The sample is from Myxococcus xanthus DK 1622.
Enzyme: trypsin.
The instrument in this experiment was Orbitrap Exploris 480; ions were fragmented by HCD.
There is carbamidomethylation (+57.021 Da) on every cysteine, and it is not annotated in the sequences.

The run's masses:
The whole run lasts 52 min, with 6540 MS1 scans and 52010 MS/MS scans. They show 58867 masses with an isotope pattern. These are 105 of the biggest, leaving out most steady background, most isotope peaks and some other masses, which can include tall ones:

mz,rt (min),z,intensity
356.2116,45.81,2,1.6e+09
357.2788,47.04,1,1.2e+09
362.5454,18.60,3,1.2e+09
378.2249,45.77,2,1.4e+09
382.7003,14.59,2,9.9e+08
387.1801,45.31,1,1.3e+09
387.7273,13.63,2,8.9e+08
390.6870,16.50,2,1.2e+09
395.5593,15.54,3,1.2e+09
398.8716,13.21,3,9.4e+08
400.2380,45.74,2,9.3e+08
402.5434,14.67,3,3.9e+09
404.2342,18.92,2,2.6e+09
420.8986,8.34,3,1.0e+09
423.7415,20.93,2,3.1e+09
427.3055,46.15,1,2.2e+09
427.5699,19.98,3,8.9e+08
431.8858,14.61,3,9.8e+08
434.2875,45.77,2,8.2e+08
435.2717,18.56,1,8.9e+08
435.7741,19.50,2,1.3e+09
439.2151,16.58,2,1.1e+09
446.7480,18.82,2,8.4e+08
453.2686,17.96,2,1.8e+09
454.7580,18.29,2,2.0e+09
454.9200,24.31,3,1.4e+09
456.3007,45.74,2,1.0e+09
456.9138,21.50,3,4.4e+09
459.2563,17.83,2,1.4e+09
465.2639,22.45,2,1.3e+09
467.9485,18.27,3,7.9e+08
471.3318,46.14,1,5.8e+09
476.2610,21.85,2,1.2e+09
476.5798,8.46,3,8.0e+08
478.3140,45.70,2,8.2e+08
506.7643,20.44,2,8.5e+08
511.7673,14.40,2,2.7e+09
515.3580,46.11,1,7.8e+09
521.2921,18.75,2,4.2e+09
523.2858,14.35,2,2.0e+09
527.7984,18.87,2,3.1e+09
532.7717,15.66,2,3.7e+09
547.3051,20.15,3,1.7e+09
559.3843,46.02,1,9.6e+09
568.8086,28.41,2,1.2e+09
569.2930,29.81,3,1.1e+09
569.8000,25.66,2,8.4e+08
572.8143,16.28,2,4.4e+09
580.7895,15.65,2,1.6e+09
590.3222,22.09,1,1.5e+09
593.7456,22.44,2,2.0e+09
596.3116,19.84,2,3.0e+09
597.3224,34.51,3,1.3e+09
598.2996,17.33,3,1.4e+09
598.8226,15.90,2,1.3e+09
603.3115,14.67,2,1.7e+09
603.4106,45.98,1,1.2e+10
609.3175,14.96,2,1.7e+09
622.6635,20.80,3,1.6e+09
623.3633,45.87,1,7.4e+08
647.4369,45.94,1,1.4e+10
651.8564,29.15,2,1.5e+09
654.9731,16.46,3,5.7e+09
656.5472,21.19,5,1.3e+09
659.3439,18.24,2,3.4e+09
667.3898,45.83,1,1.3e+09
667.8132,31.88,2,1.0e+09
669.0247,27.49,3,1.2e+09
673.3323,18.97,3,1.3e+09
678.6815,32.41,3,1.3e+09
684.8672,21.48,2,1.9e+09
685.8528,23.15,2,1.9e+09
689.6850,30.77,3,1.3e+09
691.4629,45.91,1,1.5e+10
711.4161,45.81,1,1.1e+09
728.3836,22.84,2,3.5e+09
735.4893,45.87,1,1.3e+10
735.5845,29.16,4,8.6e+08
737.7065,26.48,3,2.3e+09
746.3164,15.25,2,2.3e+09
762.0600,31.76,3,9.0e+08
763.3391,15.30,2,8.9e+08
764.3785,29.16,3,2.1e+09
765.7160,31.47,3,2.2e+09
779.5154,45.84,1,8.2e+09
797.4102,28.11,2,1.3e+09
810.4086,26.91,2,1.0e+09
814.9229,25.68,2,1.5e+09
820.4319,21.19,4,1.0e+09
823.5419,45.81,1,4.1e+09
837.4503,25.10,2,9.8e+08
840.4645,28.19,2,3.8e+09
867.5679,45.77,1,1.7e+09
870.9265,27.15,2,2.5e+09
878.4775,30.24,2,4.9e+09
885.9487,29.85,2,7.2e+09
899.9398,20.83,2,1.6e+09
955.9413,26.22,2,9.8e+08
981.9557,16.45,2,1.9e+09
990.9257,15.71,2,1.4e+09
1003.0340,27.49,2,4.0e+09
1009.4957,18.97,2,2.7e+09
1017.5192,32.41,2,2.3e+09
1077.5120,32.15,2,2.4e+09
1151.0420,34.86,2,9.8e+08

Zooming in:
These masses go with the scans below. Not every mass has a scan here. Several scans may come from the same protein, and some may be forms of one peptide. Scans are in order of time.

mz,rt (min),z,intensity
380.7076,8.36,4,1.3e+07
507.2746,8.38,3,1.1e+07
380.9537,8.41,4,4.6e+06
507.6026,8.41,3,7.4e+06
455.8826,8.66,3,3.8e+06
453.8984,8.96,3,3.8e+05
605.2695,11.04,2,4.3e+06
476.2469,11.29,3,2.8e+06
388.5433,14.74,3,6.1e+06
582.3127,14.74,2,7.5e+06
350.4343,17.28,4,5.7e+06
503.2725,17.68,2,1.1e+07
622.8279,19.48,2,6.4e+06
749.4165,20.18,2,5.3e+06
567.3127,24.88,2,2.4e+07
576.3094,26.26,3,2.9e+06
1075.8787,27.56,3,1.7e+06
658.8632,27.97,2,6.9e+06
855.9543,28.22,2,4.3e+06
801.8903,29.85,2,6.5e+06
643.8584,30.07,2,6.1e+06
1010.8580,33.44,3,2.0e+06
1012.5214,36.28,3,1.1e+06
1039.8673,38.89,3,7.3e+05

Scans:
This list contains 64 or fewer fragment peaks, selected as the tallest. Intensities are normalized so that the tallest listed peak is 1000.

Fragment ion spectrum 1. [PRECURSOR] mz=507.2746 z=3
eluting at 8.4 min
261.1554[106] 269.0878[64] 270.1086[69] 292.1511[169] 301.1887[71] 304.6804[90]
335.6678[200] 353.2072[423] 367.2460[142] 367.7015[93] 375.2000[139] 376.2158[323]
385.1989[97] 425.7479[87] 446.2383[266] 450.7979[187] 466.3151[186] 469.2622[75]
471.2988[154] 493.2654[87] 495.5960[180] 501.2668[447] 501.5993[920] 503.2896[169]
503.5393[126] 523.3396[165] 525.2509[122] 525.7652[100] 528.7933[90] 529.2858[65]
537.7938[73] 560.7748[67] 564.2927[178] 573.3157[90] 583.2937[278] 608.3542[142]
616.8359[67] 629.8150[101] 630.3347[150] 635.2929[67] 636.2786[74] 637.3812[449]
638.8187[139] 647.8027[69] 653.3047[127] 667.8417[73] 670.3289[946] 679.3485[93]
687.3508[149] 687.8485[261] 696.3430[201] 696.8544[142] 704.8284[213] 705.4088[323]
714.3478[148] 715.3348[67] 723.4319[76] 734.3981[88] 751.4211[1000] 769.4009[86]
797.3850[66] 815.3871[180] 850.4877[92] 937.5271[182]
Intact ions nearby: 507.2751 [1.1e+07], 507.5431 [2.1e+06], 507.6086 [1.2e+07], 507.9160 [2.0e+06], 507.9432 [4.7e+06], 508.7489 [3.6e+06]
Candidate: RPLVGNNVSHANNK, probability 0.99
Protein: Large ribosomal subunit protein bL28 (rpmB, Q1D8W1)
Fragment assignments: 261.1554 (y2) | 292.1511 (y5 2+) | 335.6678 (y6 2+) | 367.2460 (b3) | 367.7015 (b7-NH3 2+) | 375.2000 (y3) | 376.2158 (b7 2+) | 385.1989 (y7 2+) | 425.7479 (b8 2+) | 446.2383 (y4) | 466.3151 (b4) | 469.2622 (b9 2+) | 501.2668 (p-H2O 3+) | 501.5993 (p-NH3 3+) | 523.3396 (b5) | 528.7933 (b10-H2O 2+) | 529.2858 (b10-NH3 2+) | 537.7938 (b10 2+) | 573.3157 (b11 2+) | 583.2937 (y5) | 630.3347 (b12 2+) | 637.3812 (b6) | 653.3047 (y6-NH3) | 670.3289 (y6) | 687.3508 (b13 2+) | 723.4319 (a7) | 734.3981 (b7-NH3) | 751.4211 (b7) | 769.4009 (y7) | 850.4877 (b8) | 937.5271 (b9)

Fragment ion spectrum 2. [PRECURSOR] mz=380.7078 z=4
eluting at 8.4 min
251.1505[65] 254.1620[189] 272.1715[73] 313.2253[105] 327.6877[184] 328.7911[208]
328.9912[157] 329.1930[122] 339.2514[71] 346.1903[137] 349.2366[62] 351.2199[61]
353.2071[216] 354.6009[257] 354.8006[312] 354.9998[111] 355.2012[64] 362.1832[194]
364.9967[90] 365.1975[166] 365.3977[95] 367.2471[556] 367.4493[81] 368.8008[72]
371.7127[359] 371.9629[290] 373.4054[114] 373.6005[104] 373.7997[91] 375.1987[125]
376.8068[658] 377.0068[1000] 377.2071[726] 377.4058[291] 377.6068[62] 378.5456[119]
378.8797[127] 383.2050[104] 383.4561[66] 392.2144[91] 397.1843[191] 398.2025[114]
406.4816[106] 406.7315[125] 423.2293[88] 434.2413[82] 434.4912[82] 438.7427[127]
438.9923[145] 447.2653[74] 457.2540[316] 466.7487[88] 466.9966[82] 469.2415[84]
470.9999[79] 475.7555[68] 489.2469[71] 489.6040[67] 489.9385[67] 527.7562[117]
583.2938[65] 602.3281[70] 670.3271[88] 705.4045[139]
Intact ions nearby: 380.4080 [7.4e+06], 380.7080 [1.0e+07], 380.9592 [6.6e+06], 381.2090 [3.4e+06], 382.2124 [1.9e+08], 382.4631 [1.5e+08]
Same neutral mass as scan 1, at another charge and at about the same time. The peaks in common include scan 1's b3, y3, y5 and y6.
Candidate: RPLVGNNVSHANNK, probability 0.90
Protein: Large ribosomal subunit protein bL28 (rpmB, Q1D8W1)
Fragment assignments: 254.1620 (b2) | 339.2514 (a3) | 349.2366 (b3-H2O) | 367.2471 (b3) | 375.1987 (y3) | 527.7562 (y10 2+) | 583.2938 (y5) | 670.3271 (y6)

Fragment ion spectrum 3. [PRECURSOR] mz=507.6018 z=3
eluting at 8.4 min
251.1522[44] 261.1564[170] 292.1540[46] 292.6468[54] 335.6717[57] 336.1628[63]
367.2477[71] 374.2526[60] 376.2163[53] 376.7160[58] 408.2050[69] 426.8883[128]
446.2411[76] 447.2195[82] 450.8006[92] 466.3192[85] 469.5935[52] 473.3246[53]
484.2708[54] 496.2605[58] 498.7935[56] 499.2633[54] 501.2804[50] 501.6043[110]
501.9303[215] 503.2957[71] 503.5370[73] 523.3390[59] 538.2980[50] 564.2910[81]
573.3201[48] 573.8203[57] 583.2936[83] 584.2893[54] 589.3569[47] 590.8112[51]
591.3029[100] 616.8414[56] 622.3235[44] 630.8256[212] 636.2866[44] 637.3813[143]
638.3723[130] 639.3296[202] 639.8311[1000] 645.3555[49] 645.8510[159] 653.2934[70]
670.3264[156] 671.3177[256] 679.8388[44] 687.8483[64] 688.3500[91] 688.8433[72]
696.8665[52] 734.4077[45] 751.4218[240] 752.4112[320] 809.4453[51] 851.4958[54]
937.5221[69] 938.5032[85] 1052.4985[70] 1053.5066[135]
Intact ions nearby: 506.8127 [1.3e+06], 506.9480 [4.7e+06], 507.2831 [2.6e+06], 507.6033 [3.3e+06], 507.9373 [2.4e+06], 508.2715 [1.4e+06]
Relative to scan 2, this peptide measures about 0.98 Da heavier. Shared peaks include scan 2's b3. Shifted by that mass: scan 2's y5 to 584.2893, y6 to 671.3177.
Candidate: RPLVGNNVSHAN(+0.98)NK, probability 0.95
Protein: Large ribosomal subunit protein bL28 (rpmB, Q1D8W1)
Fragment assignments: 261.1564 (y2) | 292.6468 (y5 2+) | 336.1628 (y6 2+) | 367.2477 (b3) | 376.2163 (b7 2+) | 447.2195 (y4) | 466.3192 (b4) | 501.6043 (p-H2O 3+) | 501.9303 (p-NH3 3+) | 523.3390 (b5) | 573.3201 (b11 2+) | 573.8203 (b11 2+ 13C) | 584.2893 (y5) | 622.3235 (b12-NH3 2+) | 630.8256 (b12 2+) | 637.3813 (b6) | 653.2934 (y6-H2O) | 671.3177 (y6) | 687.8483 (b13 2+) | 688.3500 (b13 2+ 13C) | 734.4077 (b7-NH3) | 751.4218 (b7) | 937.5221 (b9)

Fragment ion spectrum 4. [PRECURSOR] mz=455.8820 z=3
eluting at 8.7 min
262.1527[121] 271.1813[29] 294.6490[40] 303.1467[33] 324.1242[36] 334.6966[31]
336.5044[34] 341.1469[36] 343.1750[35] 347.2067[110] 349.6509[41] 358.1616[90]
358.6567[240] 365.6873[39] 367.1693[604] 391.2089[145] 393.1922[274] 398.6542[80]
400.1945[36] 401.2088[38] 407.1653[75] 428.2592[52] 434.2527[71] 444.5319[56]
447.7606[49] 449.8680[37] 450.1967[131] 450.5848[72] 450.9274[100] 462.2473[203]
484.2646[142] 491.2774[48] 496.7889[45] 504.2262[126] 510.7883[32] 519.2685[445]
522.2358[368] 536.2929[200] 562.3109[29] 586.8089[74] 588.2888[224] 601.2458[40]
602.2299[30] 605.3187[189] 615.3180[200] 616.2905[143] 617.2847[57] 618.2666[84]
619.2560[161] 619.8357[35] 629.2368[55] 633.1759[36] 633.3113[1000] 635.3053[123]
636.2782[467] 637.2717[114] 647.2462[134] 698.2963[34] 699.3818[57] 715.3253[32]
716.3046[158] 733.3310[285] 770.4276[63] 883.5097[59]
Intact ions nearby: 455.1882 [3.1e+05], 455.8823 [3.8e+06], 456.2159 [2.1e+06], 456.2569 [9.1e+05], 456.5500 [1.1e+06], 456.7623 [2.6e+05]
Candidate: RYAAGNPNEMSR, probability 0.99
Protein: MJ0042 family finger-like domain/tetratricopeptide repeat protein (MXAN_1942, Q1DAZ3)
Fragment assignments: 262.1527 (y2) | 303.1467 (b2-NH3) | 341.1469 (int(PNE)) | 358.1616 (y6-H2O 2+) | 358.6567 (y6-NH3 2+) | 365.6873 (b7 2+) | 367.1693 (y6 2+) | 391.2089 (b3) | 393.1922 (y3) | 434.2527 (a4) | 462.2473 (b4) | 491.2774 (a5) | 504.2262 (y4-H2O) | 519.2685 (b5) | 522.2358 (y4) | 605.3187 (a6) | 616.2905 (b6-NH3) | 618.2666 (y5-H2O) | 619.2560 (y5-NH3) | 633.3113 (b6) | 636.2782 (y5) | 715.3253 (y6-H2O) | 716.3046 (y6-NH3) | 733.3310 (y6)

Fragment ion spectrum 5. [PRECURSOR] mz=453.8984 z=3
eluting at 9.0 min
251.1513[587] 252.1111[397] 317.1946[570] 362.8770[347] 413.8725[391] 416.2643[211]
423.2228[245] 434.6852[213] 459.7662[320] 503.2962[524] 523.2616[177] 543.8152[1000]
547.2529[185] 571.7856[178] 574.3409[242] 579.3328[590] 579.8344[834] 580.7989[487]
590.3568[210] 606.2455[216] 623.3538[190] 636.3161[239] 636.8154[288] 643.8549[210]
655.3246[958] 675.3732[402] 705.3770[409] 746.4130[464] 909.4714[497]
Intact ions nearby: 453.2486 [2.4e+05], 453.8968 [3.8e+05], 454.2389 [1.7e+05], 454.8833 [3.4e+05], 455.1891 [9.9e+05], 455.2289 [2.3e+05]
Candidate: AQGGHYATASVAAR, probability 0.99
Protein: Serine hydroxymethyltransferase-like domain-containing protein (HNV28_01320, A0A7Y4IDD3)
Fragment assignments: 252.1111 (int(GGH)) | 317.1946 (y3) | 416.2643 (y4) | 503.2962 (y5) | 571.7856 (y12-H2O 2+) | 574.3409 (y6) | 580.7989 (y12 2+) | 636.3161 (y13-NH3 2+) | 636.8154 (y13-NH3 2+ 13C) | 675.3732 (y7) | 746.4130 (y8) | 909.4714 (y9)

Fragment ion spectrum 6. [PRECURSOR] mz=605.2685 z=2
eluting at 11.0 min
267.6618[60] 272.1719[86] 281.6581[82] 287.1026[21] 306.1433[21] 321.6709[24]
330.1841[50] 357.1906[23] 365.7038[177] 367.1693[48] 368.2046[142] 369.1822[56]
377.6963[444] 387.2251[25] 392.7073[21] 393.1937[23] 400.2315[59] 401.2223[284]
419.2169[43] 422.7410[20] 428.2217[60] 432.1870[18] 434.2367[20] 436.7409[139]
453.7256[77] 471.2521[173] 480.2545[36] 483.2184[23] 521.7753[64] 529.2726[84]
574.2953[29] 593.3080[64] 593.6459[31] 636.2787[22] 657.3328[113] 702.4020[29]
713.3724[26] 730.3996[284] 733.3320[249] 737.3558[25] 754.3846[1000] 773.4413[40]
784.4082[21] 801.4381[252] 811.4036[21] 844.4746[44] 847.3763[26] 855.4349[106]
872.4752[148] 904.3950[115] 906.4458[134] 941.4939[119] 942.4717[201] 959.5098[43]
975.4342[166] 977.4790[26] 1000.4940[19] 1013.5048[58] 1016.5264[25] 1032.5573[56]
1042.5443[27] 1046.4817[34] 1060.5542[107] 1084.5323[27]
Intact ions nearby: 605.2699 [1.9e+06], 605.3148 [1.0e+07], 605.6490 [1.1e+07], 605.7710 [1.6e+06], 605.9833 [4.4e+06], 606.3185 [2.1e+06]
Against scan 4, the neutral mass is about 156.10 Da lighter. The peaks in common include scan 4's y3, y5, y6 and y6 2+. Moved by the same mass: scan 4's b4 to 306.1433 (b3 here).
Candidate: YAAGNPNEMSR, probability 0.90
Protein: MJ0042 family finger-like domain/tetratricopeptide repeat protein (MXAN_1942, Q1DAZ3)
Fragment assignments: 306.1433 (b3) | 367.1693 (y6 2+) | 393.1937 (y3) | 636.2787 (y5) | 733.3320 (y6) | 847.3763 (y7) | 904.3950 (y8) | 975.4342 (y9)
Apparently also in the isolation window: NPRPPPAAASTPQEQPR/3 at m/z 605.32, with 272.1719 (y2) | 368.2046 (b3) | 400.2315 (y3) | 529.2726 (y4) | 657.3328 (y5) | 730.3996 (b7) | 754.3846 (y6) | 801.4381 (b8) | 855.4349 (y7) | 872.4752 (b9) | 942.4717 (y8) | 959.5098 (b10) | 1013.5048 (y9) | 1060.5542 (b11)

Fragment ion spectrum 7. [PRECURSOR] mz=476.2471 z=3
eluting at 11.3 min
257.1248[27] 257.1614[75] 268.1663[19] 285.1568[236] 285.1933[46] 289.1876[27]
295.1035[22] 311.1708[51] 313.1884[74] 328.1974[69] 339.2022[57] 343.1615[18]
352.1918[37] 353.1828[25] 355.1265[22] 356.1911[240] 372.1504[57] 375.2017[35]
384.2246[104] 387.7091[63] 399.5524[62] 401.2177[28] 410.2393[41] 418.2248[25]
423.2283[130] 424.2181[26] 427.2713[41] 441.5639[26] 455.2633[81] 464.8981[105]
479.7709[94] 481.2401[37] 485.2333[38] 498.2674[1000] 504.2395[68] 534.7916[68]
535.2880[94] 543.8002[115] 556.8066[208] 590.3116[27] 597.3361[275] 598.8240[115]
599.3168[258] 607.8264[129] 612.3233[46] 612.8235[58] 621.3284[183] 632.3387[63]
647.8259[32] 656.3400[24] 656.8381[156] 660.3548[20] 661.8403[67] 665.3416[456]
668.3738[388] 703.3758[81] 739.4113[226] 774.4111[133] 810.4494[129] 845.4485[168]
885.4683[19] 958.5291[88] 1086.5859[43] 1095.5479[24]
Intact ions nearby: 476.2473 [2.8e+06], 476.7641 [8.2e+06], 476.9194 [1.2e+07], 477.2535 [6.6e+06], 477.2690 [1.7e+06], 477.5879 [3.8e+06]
Candidate: NAEARPQLEEAAK, probability 0.90
Protein: MJ0042 family finger-like domain/tetratricopeptide repeat protein (MXAN_1942, Q1DAZ3)
Fragment assignments: 289.1876 (y3) | 418.2248 (y4) | 556.8066 (y10 2+) | 612.3233 (y11-H2O 2+) | 612.8235 (y11-H2O 2+ 13C) | 621.3284 (y11 2+) | 656.8381 (y12 2+) | 660.3548 (y6) | 885.4683 (y8)
Apparently also in the isolation window: AAAAAVPPER/2 at m/z 476.76, with 285.1568 (b4) | 356.1911 (b5) | 401.2177 (y3) | 455.2633 (b6) | 498.2674 (y4) | 597.3361 (y5) | 668.3738 (y6) | 739.4113 (y7) | 810.4494 (y8)

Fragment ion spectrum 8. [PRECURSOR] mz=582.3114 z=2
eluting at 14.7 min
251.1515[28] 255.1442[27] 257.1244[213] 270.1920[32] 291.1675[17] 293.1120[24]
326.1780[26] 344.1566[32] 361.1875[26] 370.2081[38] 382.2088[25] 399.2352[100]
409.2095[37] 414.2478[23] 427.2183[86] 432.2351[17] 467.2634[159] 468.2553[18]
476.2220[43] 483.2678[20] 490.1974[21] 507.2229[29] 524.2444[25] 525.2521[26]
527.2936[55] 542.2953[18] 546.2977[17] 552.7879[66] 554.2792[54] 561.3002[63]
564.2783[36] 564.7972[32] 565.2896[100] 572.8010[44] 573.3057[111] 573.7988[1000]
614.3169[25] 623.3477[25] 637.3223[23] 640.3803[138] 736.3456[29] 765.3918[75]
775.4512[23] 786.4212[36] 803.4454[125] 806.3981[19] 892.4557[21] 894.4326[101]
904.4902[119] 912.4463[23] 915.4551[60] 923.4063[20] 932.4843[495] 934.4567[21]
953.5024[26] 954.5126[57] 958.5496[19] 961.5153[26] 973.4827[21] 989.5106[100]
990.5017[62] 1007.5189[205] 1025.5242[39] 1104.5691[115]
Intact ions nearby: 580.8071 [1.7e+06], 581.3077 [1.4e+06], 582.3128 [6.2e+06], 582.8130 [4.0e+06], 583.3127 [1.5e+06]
Candidate: RLEQLYEGR, probability 0.99
Protein: MJ0042 family finger-like domain/tetratricopeptide repeat protein (MXAN_1942, Q1DAZ3)
Fragment assignments: 255.1442 (b4-H2O 2+) | 270.1920 (b2) | 293.1120 (int(YE)) | 344.1566 (y3-NH3) | 361.1875 (y3) | 382.2088 (b3-NH3) | 399.2352 (b3) | 507.2229 (y4-NH3) | 524.2444 (y4) | 527.2936 (b4) | 573.3057 (p-H2O 2+) | 573.7988 (p-NH3 2+) | 623.3477 (b5-NH3) | 637.3223 (y5) | 640.3803 (b5) | 765.3918 (y6) | 775.4512 (a6) | 786.4212 (b6-NH3) | 803.4454 (b6) | 894.4326 (y7) | 904.4902 (a7) | 915.4551 (b7-NH3) | 932.4843 (b7) | 961.5153 (a8) | 989.5106 (b8) | 990.5017 (y8-NH3) | 1007.5189 (y8)

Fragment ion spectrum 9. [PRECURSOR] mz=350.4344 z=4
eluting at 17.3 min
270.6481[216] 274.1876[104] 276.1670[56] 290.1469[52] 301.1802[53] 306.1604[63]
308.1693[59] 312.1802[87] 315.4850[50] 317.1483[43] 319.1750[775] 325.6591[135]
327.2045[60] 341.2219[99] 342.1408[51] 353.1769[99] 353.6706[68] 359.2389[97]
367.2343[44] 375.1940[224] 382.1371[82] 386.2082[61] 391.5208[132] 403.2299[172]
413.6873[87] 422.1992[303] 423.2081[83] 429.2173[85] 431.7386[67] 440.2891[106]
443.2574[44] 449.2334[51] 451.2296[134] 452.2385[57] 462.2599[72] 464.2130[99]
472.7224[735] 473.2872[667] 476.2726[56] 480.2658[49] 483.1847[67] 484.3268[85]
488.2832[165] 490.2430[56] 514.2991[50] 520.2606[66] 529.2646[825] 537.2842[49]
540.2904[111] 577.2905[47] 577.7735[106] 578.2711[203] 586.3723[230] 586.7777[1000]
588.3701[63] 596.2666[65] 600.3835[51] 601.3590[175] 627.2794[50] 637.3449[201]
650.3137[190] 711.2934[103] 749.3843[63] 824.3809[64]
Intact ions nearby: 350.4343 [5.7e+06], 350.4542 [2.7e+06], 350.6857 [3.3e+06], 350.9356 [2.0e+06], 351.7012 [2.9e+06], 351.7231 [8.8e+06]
Candidate: ILDLTHEDMRR, probability 0.99
Protein: Glyceraldehyde-3-phosphate dehydrogenase (gapA, Q1D8J1)
Fragment assignments: 315.4850 (y7 3+) | 353.1769 (y8 3+) | 353.6706 (y5 2+) | 382.1371 (int(HED)) | 391.5208 (y9 3+) | 413.6873 (y6-NH3 2+) | 422.1992 (y6 2+) | 429.2173 (y10 3+) | 462.2599 (y3) | 464.2130 (y7-NH3 2+) | 472.7224 (y7 2+) | 483.1847 (int(THED)) | 520.2606 (y8-H2O 2+) | 529.2646 (y8 2+) | 577.2905 (y4) | 577.7735 (y9-H2O 2+) | 578.2711 (y9-NH3 2+) | 586.7777 (y9 2+)

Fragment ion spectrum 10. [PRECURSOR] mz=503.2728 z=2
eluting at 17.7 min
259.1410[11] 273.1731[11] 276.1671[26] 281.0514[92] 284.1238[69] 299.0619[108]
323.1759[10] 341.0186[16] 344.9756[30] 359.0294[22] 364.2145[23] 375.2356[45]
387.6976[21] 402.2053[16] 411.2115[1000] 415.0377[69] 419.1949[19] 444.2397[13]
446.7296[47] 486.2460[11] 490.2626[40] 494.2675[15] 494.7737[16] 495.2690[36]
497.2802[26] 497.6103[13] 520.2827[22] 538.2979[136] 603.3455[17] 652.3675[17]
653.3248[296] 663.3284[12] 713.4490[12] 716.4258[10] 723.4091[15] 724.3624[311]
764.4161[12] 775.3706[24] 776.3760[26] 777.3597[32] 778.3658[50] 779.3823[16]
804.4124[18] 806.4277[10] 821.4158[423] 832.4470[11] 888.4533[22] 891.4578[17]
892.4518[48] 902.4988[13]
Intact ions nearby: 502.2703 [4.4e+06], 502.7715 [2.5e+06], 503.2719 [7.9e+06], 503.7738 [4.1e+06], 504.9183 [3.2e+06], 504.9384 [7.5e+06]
Candidate: IAPADYVTR, probability 0.99
Protein: Biopolymer transport protein, ExbD/TolR family (MXAN_1446, Q1DCC0)
Fragment assignments: 259.1410 (y2-NH3) | 276.1671 (y2) | 284.1238 (int(PAD)) | 375.2356 (y3) | 402.2053 (y7-H2O 2+) | 411.2115 (y7 2+) | 446.7296 (y8 2+) | 494.2675 (p-H2O 2+) | 494.7737 (p-H2O 2+ 13C) | 520.2827 (y4-H2O) | 538.2979 (y4) | 653.3248 (y5) | 724.3624 (y6) | 821.4158 (y7) | 892.4518 (y8)
Apparently also in the isolation window: QQLVHGELLSAQGK/3 at m/z 503.28, with 490.2626 (y5) | 603.3455 (y6) | 716.4258 (y7) | 902.4988 (y9)

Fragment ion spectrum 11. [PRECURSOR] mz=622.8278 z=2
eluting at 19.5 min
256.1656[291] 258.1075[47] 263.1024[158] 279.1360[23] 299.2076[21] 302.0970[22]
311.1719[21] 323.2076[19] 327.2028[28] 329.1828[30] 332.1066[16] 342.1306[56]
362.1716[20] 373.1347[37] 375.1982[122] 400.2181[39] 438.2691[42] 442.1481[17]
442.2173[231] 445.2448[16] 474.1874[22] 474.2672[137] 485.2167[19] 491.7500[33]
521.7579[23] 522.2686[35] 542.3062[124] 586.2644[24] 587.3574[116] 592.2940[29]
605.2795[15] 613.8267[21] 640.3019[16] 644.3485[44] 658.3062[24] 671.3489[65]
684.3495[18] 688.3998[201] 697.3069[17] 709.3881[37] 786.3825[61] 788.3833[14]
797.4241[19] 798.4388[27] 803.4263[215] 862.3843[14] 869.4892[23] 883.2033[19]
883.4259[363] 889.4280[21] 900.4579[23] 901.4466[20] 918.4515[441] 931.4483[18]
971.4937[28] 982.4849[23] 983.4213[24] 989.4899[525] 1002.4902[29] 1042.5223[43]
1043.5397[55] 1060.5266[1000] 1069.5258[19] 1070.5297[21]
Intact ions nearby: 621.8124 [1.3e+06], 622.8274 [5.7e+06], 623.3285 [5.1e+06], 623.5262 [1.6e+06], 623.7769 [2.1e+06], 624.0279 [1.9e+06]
Candidate: AIAADDTLVEAR, probability 0.99
Protein: MJ0042 family finger-like domain/tetratricopeptide repeat protein (MXAN_1942, Q1DAZ3)
Fragment assignments: 256.1656 (b3) | 258.1075 (int(AAD)) | 299.2076 (a4) | 302.0970 (int(ADD)) | 327.2028 (b4) | 332.1066 (int(DDT)) | 373.1347 (int(AADD)) | 375.1982 (y3) | 474.2672 (y4) | 521.7579 (y10-H2O 2+) | 613.8267 (p-H2O 2+) | 658.3062 (b7) | 688.3998 (y6) | 803.4263 (y7) | 918.4515 (y8) | 989.4899 (y9) | 1042.5223 (y10-H2O) | 1060.5266 (y10) | 1070.5297 (b11)

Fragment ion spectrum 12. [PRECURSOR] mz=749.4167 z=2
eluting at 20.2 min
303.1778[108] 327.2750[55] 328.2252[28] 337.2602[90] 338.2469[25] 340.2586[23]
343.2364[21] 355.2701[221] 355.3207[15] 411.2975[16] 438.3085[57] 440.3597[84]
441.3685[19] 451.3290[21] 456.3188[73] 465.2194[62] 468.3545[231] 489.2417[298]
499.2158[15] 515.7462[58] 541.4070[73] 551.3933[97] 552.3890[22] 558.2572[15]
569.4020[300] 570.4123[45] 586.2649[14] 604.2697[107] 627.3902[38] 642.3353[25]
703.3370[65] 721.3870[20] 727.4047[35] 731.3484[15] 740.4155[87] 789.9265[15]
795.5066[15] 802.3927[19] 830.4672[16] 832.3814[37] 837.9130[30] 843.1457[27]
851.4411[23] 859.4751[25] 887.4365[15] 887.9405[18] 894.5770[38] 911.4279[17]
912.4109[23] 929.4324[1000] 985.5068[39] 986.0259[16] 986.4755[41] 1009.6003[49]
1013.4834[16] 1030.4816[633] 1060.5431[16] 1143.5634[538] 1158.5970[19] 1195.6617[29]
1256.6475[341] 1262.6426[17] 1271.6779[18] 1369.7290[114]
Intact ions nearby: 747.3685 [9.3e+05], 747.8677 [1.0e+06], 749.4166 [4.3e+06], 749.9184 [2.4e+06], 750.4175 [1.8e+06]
Candidate: no confident match

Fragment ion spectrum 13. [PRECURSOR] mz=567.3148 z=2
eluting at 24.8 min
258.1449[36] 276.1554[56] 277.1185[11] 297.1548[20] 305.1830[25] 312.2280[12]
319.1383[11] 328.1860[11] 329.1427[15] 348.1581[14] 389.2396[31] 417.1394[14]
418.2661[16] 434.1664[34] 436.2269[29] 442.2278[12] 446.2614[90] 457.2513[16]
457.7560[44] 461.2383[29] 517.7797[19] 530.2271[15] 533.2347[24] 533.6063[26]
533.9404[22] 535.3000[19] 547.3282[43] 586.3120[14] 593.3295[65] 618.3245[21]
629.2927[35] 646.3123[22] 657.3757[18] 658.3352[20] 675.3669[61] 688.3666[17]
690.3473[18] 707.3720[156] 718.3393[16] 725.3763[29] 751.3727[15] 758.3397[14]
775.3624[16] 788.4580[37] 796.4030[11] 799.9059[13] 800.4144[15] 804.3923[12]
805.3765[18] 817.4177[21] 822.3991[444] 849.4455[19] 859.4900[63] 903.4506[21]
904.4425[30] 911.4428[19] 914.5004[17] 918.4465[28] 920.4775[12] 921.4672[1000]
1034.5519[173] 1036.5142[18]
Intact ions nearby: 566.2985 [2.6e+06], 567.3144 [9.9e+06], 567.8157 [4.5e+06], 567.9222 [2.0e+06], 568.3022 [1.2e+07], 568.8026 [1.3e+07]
Candidate: VLVDNFGIEK, probability 0.99
Protein: Glyceraldehyde-3-phosphate dehydrogenase (gapA, Q1D8J1)
Fragment assignments: 258.1449 (y2-H2O) | 276.1554 (y2) | 312.2280 (b3) | 319.1383 (int(NFG)) | 328.1860 (int(LVD)) | 329.1427 (int(VDN)) | 389.2396 (y3) | 434.1664 (int(DNFG)) | 442.2278 (int(LVDN)) | 446.2614 (y4) | 461.2383 (y8 2+) | 517.7797 (y9 2+) | 593.3295 (y5) | 688.3666 (b6) | 690.3473 (y6-NH3) | 707.3720 (y6) | 804.3923 (y7-H2O) | 805.3765 (y7-NH3) | 822.3991 (y7) | 903.4506 (y8-H2O) | 904.4425 (y8-NH3) | 921.4672 (y8) | 1034.5519 (y9)

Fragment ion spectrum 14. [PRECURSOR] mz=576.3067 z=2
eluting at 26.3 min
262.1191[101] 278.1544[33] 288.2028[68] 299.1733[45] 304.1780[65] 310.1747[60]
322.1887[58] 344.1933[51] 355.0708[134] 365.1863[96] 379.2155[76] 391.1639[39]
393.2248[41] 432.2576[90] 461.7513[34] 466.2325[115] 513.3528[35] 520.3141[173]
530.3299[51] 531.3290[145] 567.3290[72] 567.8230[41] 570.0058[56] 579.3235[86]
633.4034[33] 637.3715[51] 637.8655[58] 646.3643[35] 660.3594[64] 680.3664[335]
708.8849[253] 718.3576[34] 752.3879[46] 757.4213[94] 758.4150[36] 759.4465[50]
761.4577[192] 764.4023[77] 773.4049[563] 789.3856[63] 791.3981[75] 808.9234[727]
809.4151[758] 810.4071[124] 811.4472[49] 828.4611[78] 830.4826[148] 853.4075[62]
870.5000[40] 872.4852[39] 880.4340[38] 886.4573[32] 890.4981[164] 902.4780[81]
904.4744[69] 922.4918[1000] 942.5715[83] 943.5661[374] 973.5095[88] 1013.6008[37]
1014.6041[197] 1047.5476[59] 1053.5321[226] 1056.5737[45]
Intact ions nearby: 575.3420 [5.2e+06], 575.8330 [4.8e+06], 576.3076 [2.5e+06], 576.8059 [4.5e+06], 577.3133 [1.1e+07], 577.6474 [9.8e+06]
Candidate: NFEGALPIYK, probability 0.70; alternatively none of these, probability 0.30
Protein: MJ0042 family finger-like domain/tetratricopeptide repeat protein (MXAN_1942, Q1DAZ3), if the peptide is right
Fragment assignments: 262.1191 (b2) | 310.1747 (y2) | 391.1639 (b3) | 520.3141 (y4) | 633.4034 (y5) | 761.4577 (y7) | 872.4852 (y8-H2O) | 890.4981 (y8)
Apparently also in the isolation window: HALALDLELR/2 at m/z 575.83, with 288.2028 (y2) | 322.1887 (b3) | 393.2248 (b4) | 530.3299 (y4) | 1013.6008 (y9)

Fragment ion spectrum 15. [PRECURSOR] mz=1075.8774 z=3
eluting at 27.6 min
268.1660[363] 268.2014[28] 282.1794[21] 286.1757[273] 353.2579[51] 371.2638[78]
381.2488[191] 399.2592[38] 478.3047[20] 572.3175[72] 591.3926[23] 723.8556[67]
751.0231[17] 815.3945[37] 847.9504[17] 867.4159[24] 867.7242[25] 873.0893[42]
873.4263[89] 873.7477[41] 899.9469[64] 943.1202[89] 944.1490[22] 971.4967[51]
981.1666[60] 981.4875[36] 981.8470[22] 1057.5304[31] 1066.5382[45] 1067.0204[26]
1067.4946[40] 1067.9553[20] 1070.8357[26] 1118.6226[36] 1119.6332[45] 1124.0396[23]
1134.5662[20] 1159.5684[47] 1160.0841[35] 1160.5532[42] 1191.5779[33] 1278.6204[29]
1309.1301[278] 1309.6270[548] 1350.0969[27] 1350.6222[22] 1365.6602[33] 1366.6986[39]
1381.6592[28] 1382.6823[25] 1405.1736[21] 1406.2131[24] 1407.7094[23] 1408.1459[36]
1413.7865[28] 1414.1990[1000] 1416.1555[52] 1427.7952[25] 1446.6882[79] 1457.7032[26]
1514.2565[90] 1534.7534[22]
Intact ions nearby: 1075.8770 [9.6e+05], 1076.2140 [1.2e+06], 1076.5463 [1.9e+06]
Candidate: VVSIPLPSDAYREPPSAPASGYGVNEPAGTAR, probability 0.90
Protein: MJ0042 family finger-like domain/tetratricopeptide repeat protein (MXAN_1942, Q1DAZ3)
Fragment assignments: 268.1660 (b3-H2O) | 286.1757 (b3) | 381.2488 (b4-H2O) | 399.2592 (b4) | 478.3047 (b5-H2O) | 572.3175 (y6) | 591.3926 (b6-H2O) | 723.8556 (y15 2+) | 815.3945 (y8) | 899.9469 (y19 2+) | 971.4967 (y10) | 1124.0396 (y22 2+) | 1134.5662 (y11) | 1159.5684 (y23 2+) | 1191.5779 (y12) | 1278.6204 (y13) | 1309.1301 (y26 2+) | 1309.6270 (y26 2+ 13C) | 1365.6602 (y27 2+) | 1405.1736 (y28-H2O 2+) | 1414.1990 (y28 2+) | 1446.6882 (y15) | 1514.2565 (y30 2+)

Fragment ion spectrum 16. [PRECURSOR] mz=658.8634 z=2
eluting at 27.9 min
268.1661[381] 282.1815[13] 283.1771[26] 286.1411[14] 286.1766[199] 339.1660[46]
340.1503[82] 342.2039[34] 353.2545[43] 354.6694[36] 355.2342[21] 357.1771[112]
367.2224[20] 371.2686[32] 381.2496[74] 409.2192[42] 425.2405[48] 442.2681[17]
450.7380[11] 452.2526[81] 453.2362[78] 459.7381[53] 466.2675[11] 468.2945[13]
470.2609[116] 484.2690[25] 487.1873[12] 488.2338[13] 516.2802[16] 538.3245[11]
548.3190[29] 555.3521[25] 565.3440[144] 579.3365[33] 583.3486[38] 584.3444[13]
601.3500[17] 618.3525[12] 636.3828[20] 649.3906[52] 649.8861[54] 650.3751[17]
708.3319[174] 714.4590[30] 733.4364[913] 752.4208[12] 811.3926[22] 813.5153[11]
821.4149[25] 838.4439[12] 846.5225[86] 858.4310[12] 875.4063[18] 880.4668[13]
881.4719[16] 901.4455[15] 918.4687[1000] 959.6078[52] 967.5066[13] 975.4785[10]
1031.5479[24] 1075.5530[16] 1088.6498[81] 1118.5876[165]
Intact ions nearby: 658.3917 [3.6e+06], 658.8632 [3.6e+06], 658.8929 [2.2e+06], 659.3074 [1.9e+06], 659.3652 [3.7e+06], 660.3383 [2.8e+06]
Candidate: VVSIPLPSDAYR, probability 0.99
Protein: MJ0042 family finger-like domain/tetratricopeptide repeat protein (MXAN_1942, Q1DAZ3)
Fragment assignments: 268.1661 (b3-H2O) | 286.1766 (b3) | 354.6694 (y6 2+) | 381.2496 (b4-H2O) | 409.2192 (y3) | 459.7381 (y8 2+) | 516.2802 (y9 2+) | 708.3319 (y6) | 821.4149 (y7) | 901.4455 (y8-NH3) | 918.4687 (y8) | 1031.5479 (y9) | 1118.5876 (y10)
Apparently also in the isolation window: QVELLPAPPPVR/2 at m/z 658.39, with 357.1771 (b3) | 468.2945 (y4) | 470.2609 (b4) | 565.3440 (y5) | 583.3486 (b5) | 636.3828 (y6) | 733.4364 (y7) | 846.5225 (y8) | 959.6078 (y9) | 1088.6498 (y10)

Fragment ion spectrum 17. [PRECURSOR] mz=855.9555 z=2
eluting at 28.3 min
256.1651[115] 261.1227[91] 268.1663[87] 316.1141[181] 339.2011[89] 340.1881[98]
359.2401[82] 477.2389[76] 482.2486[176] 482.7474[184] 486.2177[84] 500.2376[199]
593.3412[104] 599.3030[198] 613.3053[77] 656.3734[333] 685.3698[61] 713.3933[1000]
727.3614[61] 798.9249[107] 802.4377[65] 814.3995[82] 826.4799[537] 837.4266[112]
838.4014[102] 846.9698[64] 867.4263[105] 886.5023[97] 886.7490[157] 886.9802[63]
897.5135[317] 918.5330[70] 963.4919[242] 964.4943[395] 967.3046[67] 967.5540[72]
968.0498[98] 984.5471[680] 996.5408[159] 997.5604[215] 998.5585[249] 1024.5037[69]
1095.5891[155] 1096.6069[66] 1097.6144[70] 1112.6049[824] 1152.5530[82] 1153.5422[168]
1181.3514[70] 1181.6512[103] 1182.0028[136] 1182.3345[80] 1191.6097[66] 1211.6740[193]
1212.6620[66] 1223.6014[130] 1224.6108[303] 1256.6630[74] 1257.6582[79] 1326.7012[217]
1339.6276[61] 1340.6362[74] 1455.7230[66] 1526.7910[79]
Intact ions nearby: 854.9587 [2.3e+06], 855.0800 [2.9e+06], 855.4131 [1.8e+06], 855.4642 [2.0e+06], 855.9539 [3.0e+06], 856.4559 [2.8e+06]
Candidate: ALAEDVQSALGPAELAR, probability 0.99
Protein: MJ0042 family finger-like domain/tetratricopeptide repeat protein (MXAN_1942, Q1DAZ3)
Fragment assignments: 256.1651 (b3) | 268.1663 (int(LGP)) | 316.1141 (int(AED)) | 339.2011 (int(ALGP)) | 359.2401 (y3) | 500.2376 (b5) | 599.3030 (b6) | 656.3734 (y6) | 713.3933 (y7) | 727.3614 (b7) | 814.3995 (b8) | 826.4799 (y8) | 867.4263 (b9-H2O) | 897.5135 (y9) | 984.5471 (y10) | 1095.5891 (y11-NH3) | 1112.6049 (y11) | 1211.6740 (y12) | 1326.7012 (y13) | 1526.7910 (y15)

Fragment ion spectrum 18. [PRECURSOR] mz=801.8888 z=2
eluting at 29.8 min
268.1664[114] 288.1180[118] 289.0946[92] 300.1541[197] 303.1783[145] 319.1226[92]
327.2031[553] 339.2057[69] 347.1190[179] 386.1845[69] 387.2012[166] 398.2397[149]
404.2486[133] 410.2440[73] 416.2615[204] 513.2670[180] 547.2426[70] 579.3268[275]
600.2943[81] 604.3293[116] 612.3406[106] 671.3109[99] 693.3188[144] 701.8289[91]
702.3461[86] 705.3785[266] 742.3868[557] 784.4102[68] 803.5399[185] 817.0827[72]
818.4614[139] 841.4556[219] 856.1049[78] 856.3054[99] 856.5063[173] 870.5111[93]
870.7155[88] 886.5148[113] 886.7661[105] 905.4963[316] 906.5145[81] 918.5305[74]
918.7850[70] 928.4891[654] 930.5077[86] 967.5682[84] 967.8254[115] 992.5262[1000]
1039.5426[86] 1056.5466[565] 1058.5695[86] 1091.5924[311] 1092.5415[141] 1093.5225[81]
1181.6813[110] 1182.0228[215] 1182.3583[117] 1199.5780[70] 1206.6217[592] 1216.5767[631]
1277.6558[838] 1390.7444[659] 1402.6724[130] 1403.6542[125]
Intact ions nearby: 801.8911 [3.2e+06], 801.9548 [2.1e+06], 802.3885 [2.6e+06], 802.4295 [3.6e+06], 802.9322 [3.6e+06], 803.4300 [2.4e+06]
Candidate: SLWCQSVYYLQR, probability 0.99
Protein: MJ0042 family finger-like domain/tetratricopeptide repeat protein (MXAN_1942, Q1DAZ3)
Fragment assignments: 303.1783 (y2) | 387.2012 (b3) | 416.2615 (y3) | 579.3268 (y4) | 693.3188 (y10-NH3 2+) | 701.8289 (y10 2+) | 742.3868 (y5) | 841.4556 (y6) | 928.4891 (y7) | 1056.5466 (y8) | 1216.5767 (y9) | 1402.6724 (y10)
Apparently also in the isolation window: NVLADVSSLTAESAVK/2 at m/z 802.43, with 327.2031 (b3) | 398.2397 (b4) | 404.2486 (y4) | 513.2670 (b5) | 604.3293 (y6) | 705.3785 (y7) | 818.4614 (y8) | 905.4963 (y9) | 992.5262 (y10) | 1091.5924 (y11) | 1206.6217 (y12) | 1277.6558 (y13) | 1390.7444 (y14)

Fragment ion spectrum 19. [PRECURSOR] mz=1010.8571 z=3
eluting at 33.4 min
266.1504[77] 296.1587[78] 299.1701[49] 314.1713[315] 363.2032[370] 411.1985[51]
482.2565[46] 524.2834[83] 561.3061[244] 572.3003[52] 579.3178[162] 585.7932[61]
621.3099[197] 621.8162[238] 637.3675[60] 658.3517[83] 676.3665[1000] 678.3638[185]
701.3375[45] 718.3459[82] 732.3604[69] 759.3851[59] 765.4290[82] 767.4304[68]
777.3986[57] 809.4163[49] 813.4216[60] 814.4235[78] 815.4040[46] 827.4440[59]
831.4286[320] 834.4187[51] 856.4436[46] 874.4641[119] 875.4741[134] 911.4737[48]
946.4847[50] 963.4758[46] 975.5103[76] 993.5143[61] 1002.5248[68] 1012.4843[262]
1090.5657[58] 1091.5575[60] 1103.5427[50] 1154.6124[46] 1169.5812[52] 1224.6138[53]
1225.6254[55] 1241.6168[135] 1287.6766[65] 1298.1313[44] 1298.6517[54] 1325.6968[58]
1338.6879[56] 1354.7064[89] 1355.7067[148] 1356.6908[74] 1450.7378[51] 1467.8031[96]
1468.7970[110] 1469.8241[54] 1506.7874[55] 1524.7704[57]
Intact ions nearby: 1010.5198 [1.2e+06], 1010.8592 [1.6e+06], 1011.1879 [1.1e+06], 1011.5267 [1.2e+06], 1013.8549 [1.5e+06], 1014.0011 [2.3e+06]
Candidate: VLGM(+15.99)ATELPQNAIIQGTSVDTPTPPPAPTP picked at isotope +1, probability 0.90
Protein: Biopolymer transport protein, ExbD/TolR family (MXAN_1446, Q1DCC0)
Fragment assignments: 266.1504 (int(PPA)) | 296.1587 (y3-H2O) | 299.1701 (int(NAI)) | 314.1713 (y3) | 363.2032 (int(PPPA)) | 411.1985 (int(PQNA)) | 482.2565 (y5) | 524.2834 (int(PQNAI)) | 561.3061 (y6-H2O) | 579.3178 (y6) | 637.3675 (int(PQNAII)) | 658.3517 (y7-H2O) | 676.3665 (y7) | 718.3459 (b7) | 767.4304 (b8-CH4SO) | 813.4216 (b8-H2O) | 814.4235 (b8-H2O 13C) | 831.4286 (b8) | 856.4436 (y9-H2O) | 874.4641 (y9) | 875.4741 (y9 13C) | 975.5103 (y10) | 1224.6138 (b12-NH3) | 1225.6254 (b12-NH3 13C) | 1241.6168 (b12) | 1354.7064 (b13) | 1355.7067 (b13 13C) | 1450.7378 (b14-NH3) | 1467.8031 (b14) | 1468.7970 (b14 13C)

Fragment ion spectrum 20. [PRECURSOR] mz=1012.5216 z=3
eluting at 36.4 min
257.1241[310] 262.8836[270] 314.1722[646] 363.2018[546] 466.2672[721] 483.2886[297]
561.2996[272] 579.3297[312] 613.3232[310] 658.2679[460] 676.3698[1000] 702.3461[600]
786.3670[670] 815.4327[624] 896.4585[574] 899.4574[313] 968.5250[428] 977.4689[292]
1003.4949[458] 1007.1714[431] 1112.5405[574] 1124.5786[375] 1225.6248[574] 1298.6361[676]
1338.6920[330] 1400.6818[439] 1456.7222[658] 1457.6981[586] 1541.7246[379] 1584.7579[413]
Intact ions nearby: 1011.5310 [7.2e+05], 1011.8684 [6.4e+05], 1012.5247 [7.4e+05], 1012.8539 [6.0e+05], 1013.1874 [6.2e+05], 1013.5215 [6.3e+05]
Candidate: VLGMATELPQNAIIQGTSVDTPTPPPAPTP plus a sodium ion in place of a proton (+21.982 Da), site not determined, probability 0.40; alternatively none of these, probability 0.60
Protein: Biopolymer transport protein, ExbD/TolR family (MXAN_1446, Q1DCC0), if the peptide is right
Fragment assignments: 314.1722 (y3) | 363.2018 (int(PPPA)) | 561.2996 (y6-H2O) | 676.3698 (y7) | 702.3461 (b7) | 815.4327 (b8) | 1112.5405 (y11) | 1225.6248 (b12) | 1298.6361 (y13) | 1338.6920 (b13) | 1456.7222 (y15) | 1584.7579 (y16)

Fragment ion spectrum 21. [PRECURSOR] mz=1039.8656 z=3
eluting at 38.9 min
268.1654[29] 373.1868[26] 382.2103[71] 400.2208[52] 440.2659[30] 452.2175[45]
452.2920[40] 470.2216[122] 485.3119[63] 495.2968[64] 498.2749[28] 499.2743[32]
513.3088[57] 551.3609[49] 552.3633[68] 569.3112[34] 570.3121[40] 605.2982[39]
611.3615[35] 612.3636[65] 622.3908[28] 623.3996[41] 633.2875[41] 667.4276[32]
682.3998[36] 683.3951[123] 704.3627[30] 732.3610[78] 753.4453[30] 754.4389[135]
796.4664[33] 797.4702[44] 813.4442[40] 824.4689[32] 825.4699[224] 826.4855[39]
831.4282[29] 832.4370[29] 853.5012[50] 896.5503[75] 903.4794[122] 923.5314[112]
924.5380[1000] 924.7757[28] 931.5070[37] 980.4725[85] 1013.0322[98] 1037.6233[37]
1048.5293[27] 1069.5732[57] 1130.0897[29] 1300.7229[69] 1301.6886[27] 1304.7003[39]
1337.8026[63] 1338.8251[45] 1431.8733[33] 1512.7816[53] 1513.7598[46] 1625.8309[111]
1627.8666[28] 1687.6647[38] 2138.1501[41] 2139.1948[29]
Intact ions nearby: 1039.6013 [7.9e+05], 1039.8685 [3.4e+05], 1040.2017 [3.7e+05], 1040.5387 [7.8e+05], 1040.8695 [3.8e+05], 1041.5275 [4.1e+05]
Candidate: none found

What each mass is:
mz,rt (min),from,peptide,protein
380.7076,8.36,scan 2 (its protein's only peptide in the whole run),RPLVGNNVSHANNK,rpmB (rests on one peptide)
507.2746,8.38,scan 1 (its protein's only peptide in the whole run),RPLVGNNVSHANNK,rpmB (rests on one peptide)
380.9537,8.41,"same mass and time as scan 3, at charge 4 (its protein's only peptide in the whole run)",RPLVGNNVSHAN(+0.98)NK,rpmB (rests on one peptide)
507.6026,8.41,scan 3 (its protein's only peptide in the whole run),RPLVGNNVSHAN(+0.98)NK,rpmB (rests on one peptide)
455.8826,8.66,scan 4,RYAAGNPNEMSR,MJ0042 family finger-like domain/tetratricopeptide repeat protein (Q1DAZ3)
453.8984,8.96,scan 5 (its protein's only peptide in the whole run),AQGGHYATASVAAR,Serine hydroxymethyltransferase-like domain-containing protein (A0A7Y4IDD3) (rests on one peptide)
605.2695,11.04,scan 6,YAAGNPNEMSR,MJ0042 family finger-like domain/tetratricopeptide repeat protein (Q1DAZ3)
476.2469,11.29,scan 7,NAEARPQLEEAAK,MJ0042 family finger-like domain/tetratricopeptide repeat protein (Q1DAZ3)
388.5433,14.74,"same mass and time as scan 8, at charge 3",RLEQLYEGR,MJ0042 family finger-like domain/tetratricopeptide repeat protein (Q1DAZ3)
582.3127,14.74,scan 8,RLEQLYEGR,MJ0042 family finger-like domain/tetratricopeptide repeat protein (Q1DAZ3)
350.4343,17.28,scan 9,ILDLTHEDMRR,gapA
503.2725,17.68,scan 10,IAPADYVTR,"Biopolymer transport protein, ExbD/TolR family (Q1DCC0)"
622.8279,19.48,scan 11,AIAADDTLVEAR,MJ0042 family finger-like domain/tetratricopeptide repeat protein (Q1DAZ3)
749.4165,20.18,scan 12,unlabelled,-
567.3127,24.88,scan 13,VLVDNFGIEK,gapA
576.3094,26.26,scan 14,NFEGALPIYK (uncertain),"MJ0042 family finger-like domain/tetratricopeptide repeat protein (Q1DAZ3), if the peptide is right"
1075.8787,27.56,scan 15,VVSIPLPSDAYREPPSAPASGYGVNEPAGTAR,MJ0042 family finger-like domain/tetratricopeptide repeat protein (Q1DAZ3)
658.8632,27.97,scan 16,VVSIPLPSDAYR,MJ0042 family finger-like domain/tetratricopeptide repeat protein (Q1DAZ3)
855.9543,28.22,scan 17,ALAEDVQSALGPAELAR,MJ0042 family finger-like domain/tetratricopeptide repeat protein (Q1DAZ3)
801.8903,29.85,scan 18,SLWCQSVYYLQR,MJ0042 family finger-like domain/tetratricopeptide repeat protein (Q1DAZ3)
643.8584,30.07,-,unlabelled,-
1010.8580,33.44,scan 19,VLGM(+15.99)ATELPQNAIIQGTSVDTPTPPPAPTP picked at isotope +1,"Biopolymer transport protein, ExbD/TolR family (Q1DCC0)"
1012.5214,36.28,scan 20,VLGMATELPQNAIIQGTSVDTPTPPPAPTP with a sodium ion in place of a proton (+21.982 Da) (unlocalised) (only a guess),"Biopolymer transport protein, ExbD/TolR family (Q1DCC0), if the peptide is right"
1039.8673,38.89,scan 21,unlabelled,-

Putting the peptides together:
- Scans 4, 6, 7, 8, 11, 15, 16, 17 and 18: 9 peptides of MJ0042 family finger-like domain/tetratricopeptide repeat protein (MXAN_1942, Q1DAZ3). These scans cover residues 361-392, 806-814, 918-941, 1088-1104, 1231-1242 and 1255-1267 of its 1628 residues. Scan 14 may belong here too.
- Scans 9 and 13: 2 peptides of Glyceraldehyde-3-phosphate dehydrogenase (gapA, Q1D8J1). These scans cover residues 164-173 and 188-198 of its 336 residues.
- Scans 10 and 19: 2 peptides of Biopolymer transport protein, ExbD/TolR family (MXAN_1446, Q1DCC0). These scans cover residues 87-95 and 137-166 of its 166 residues. Scan 20 may belong here too.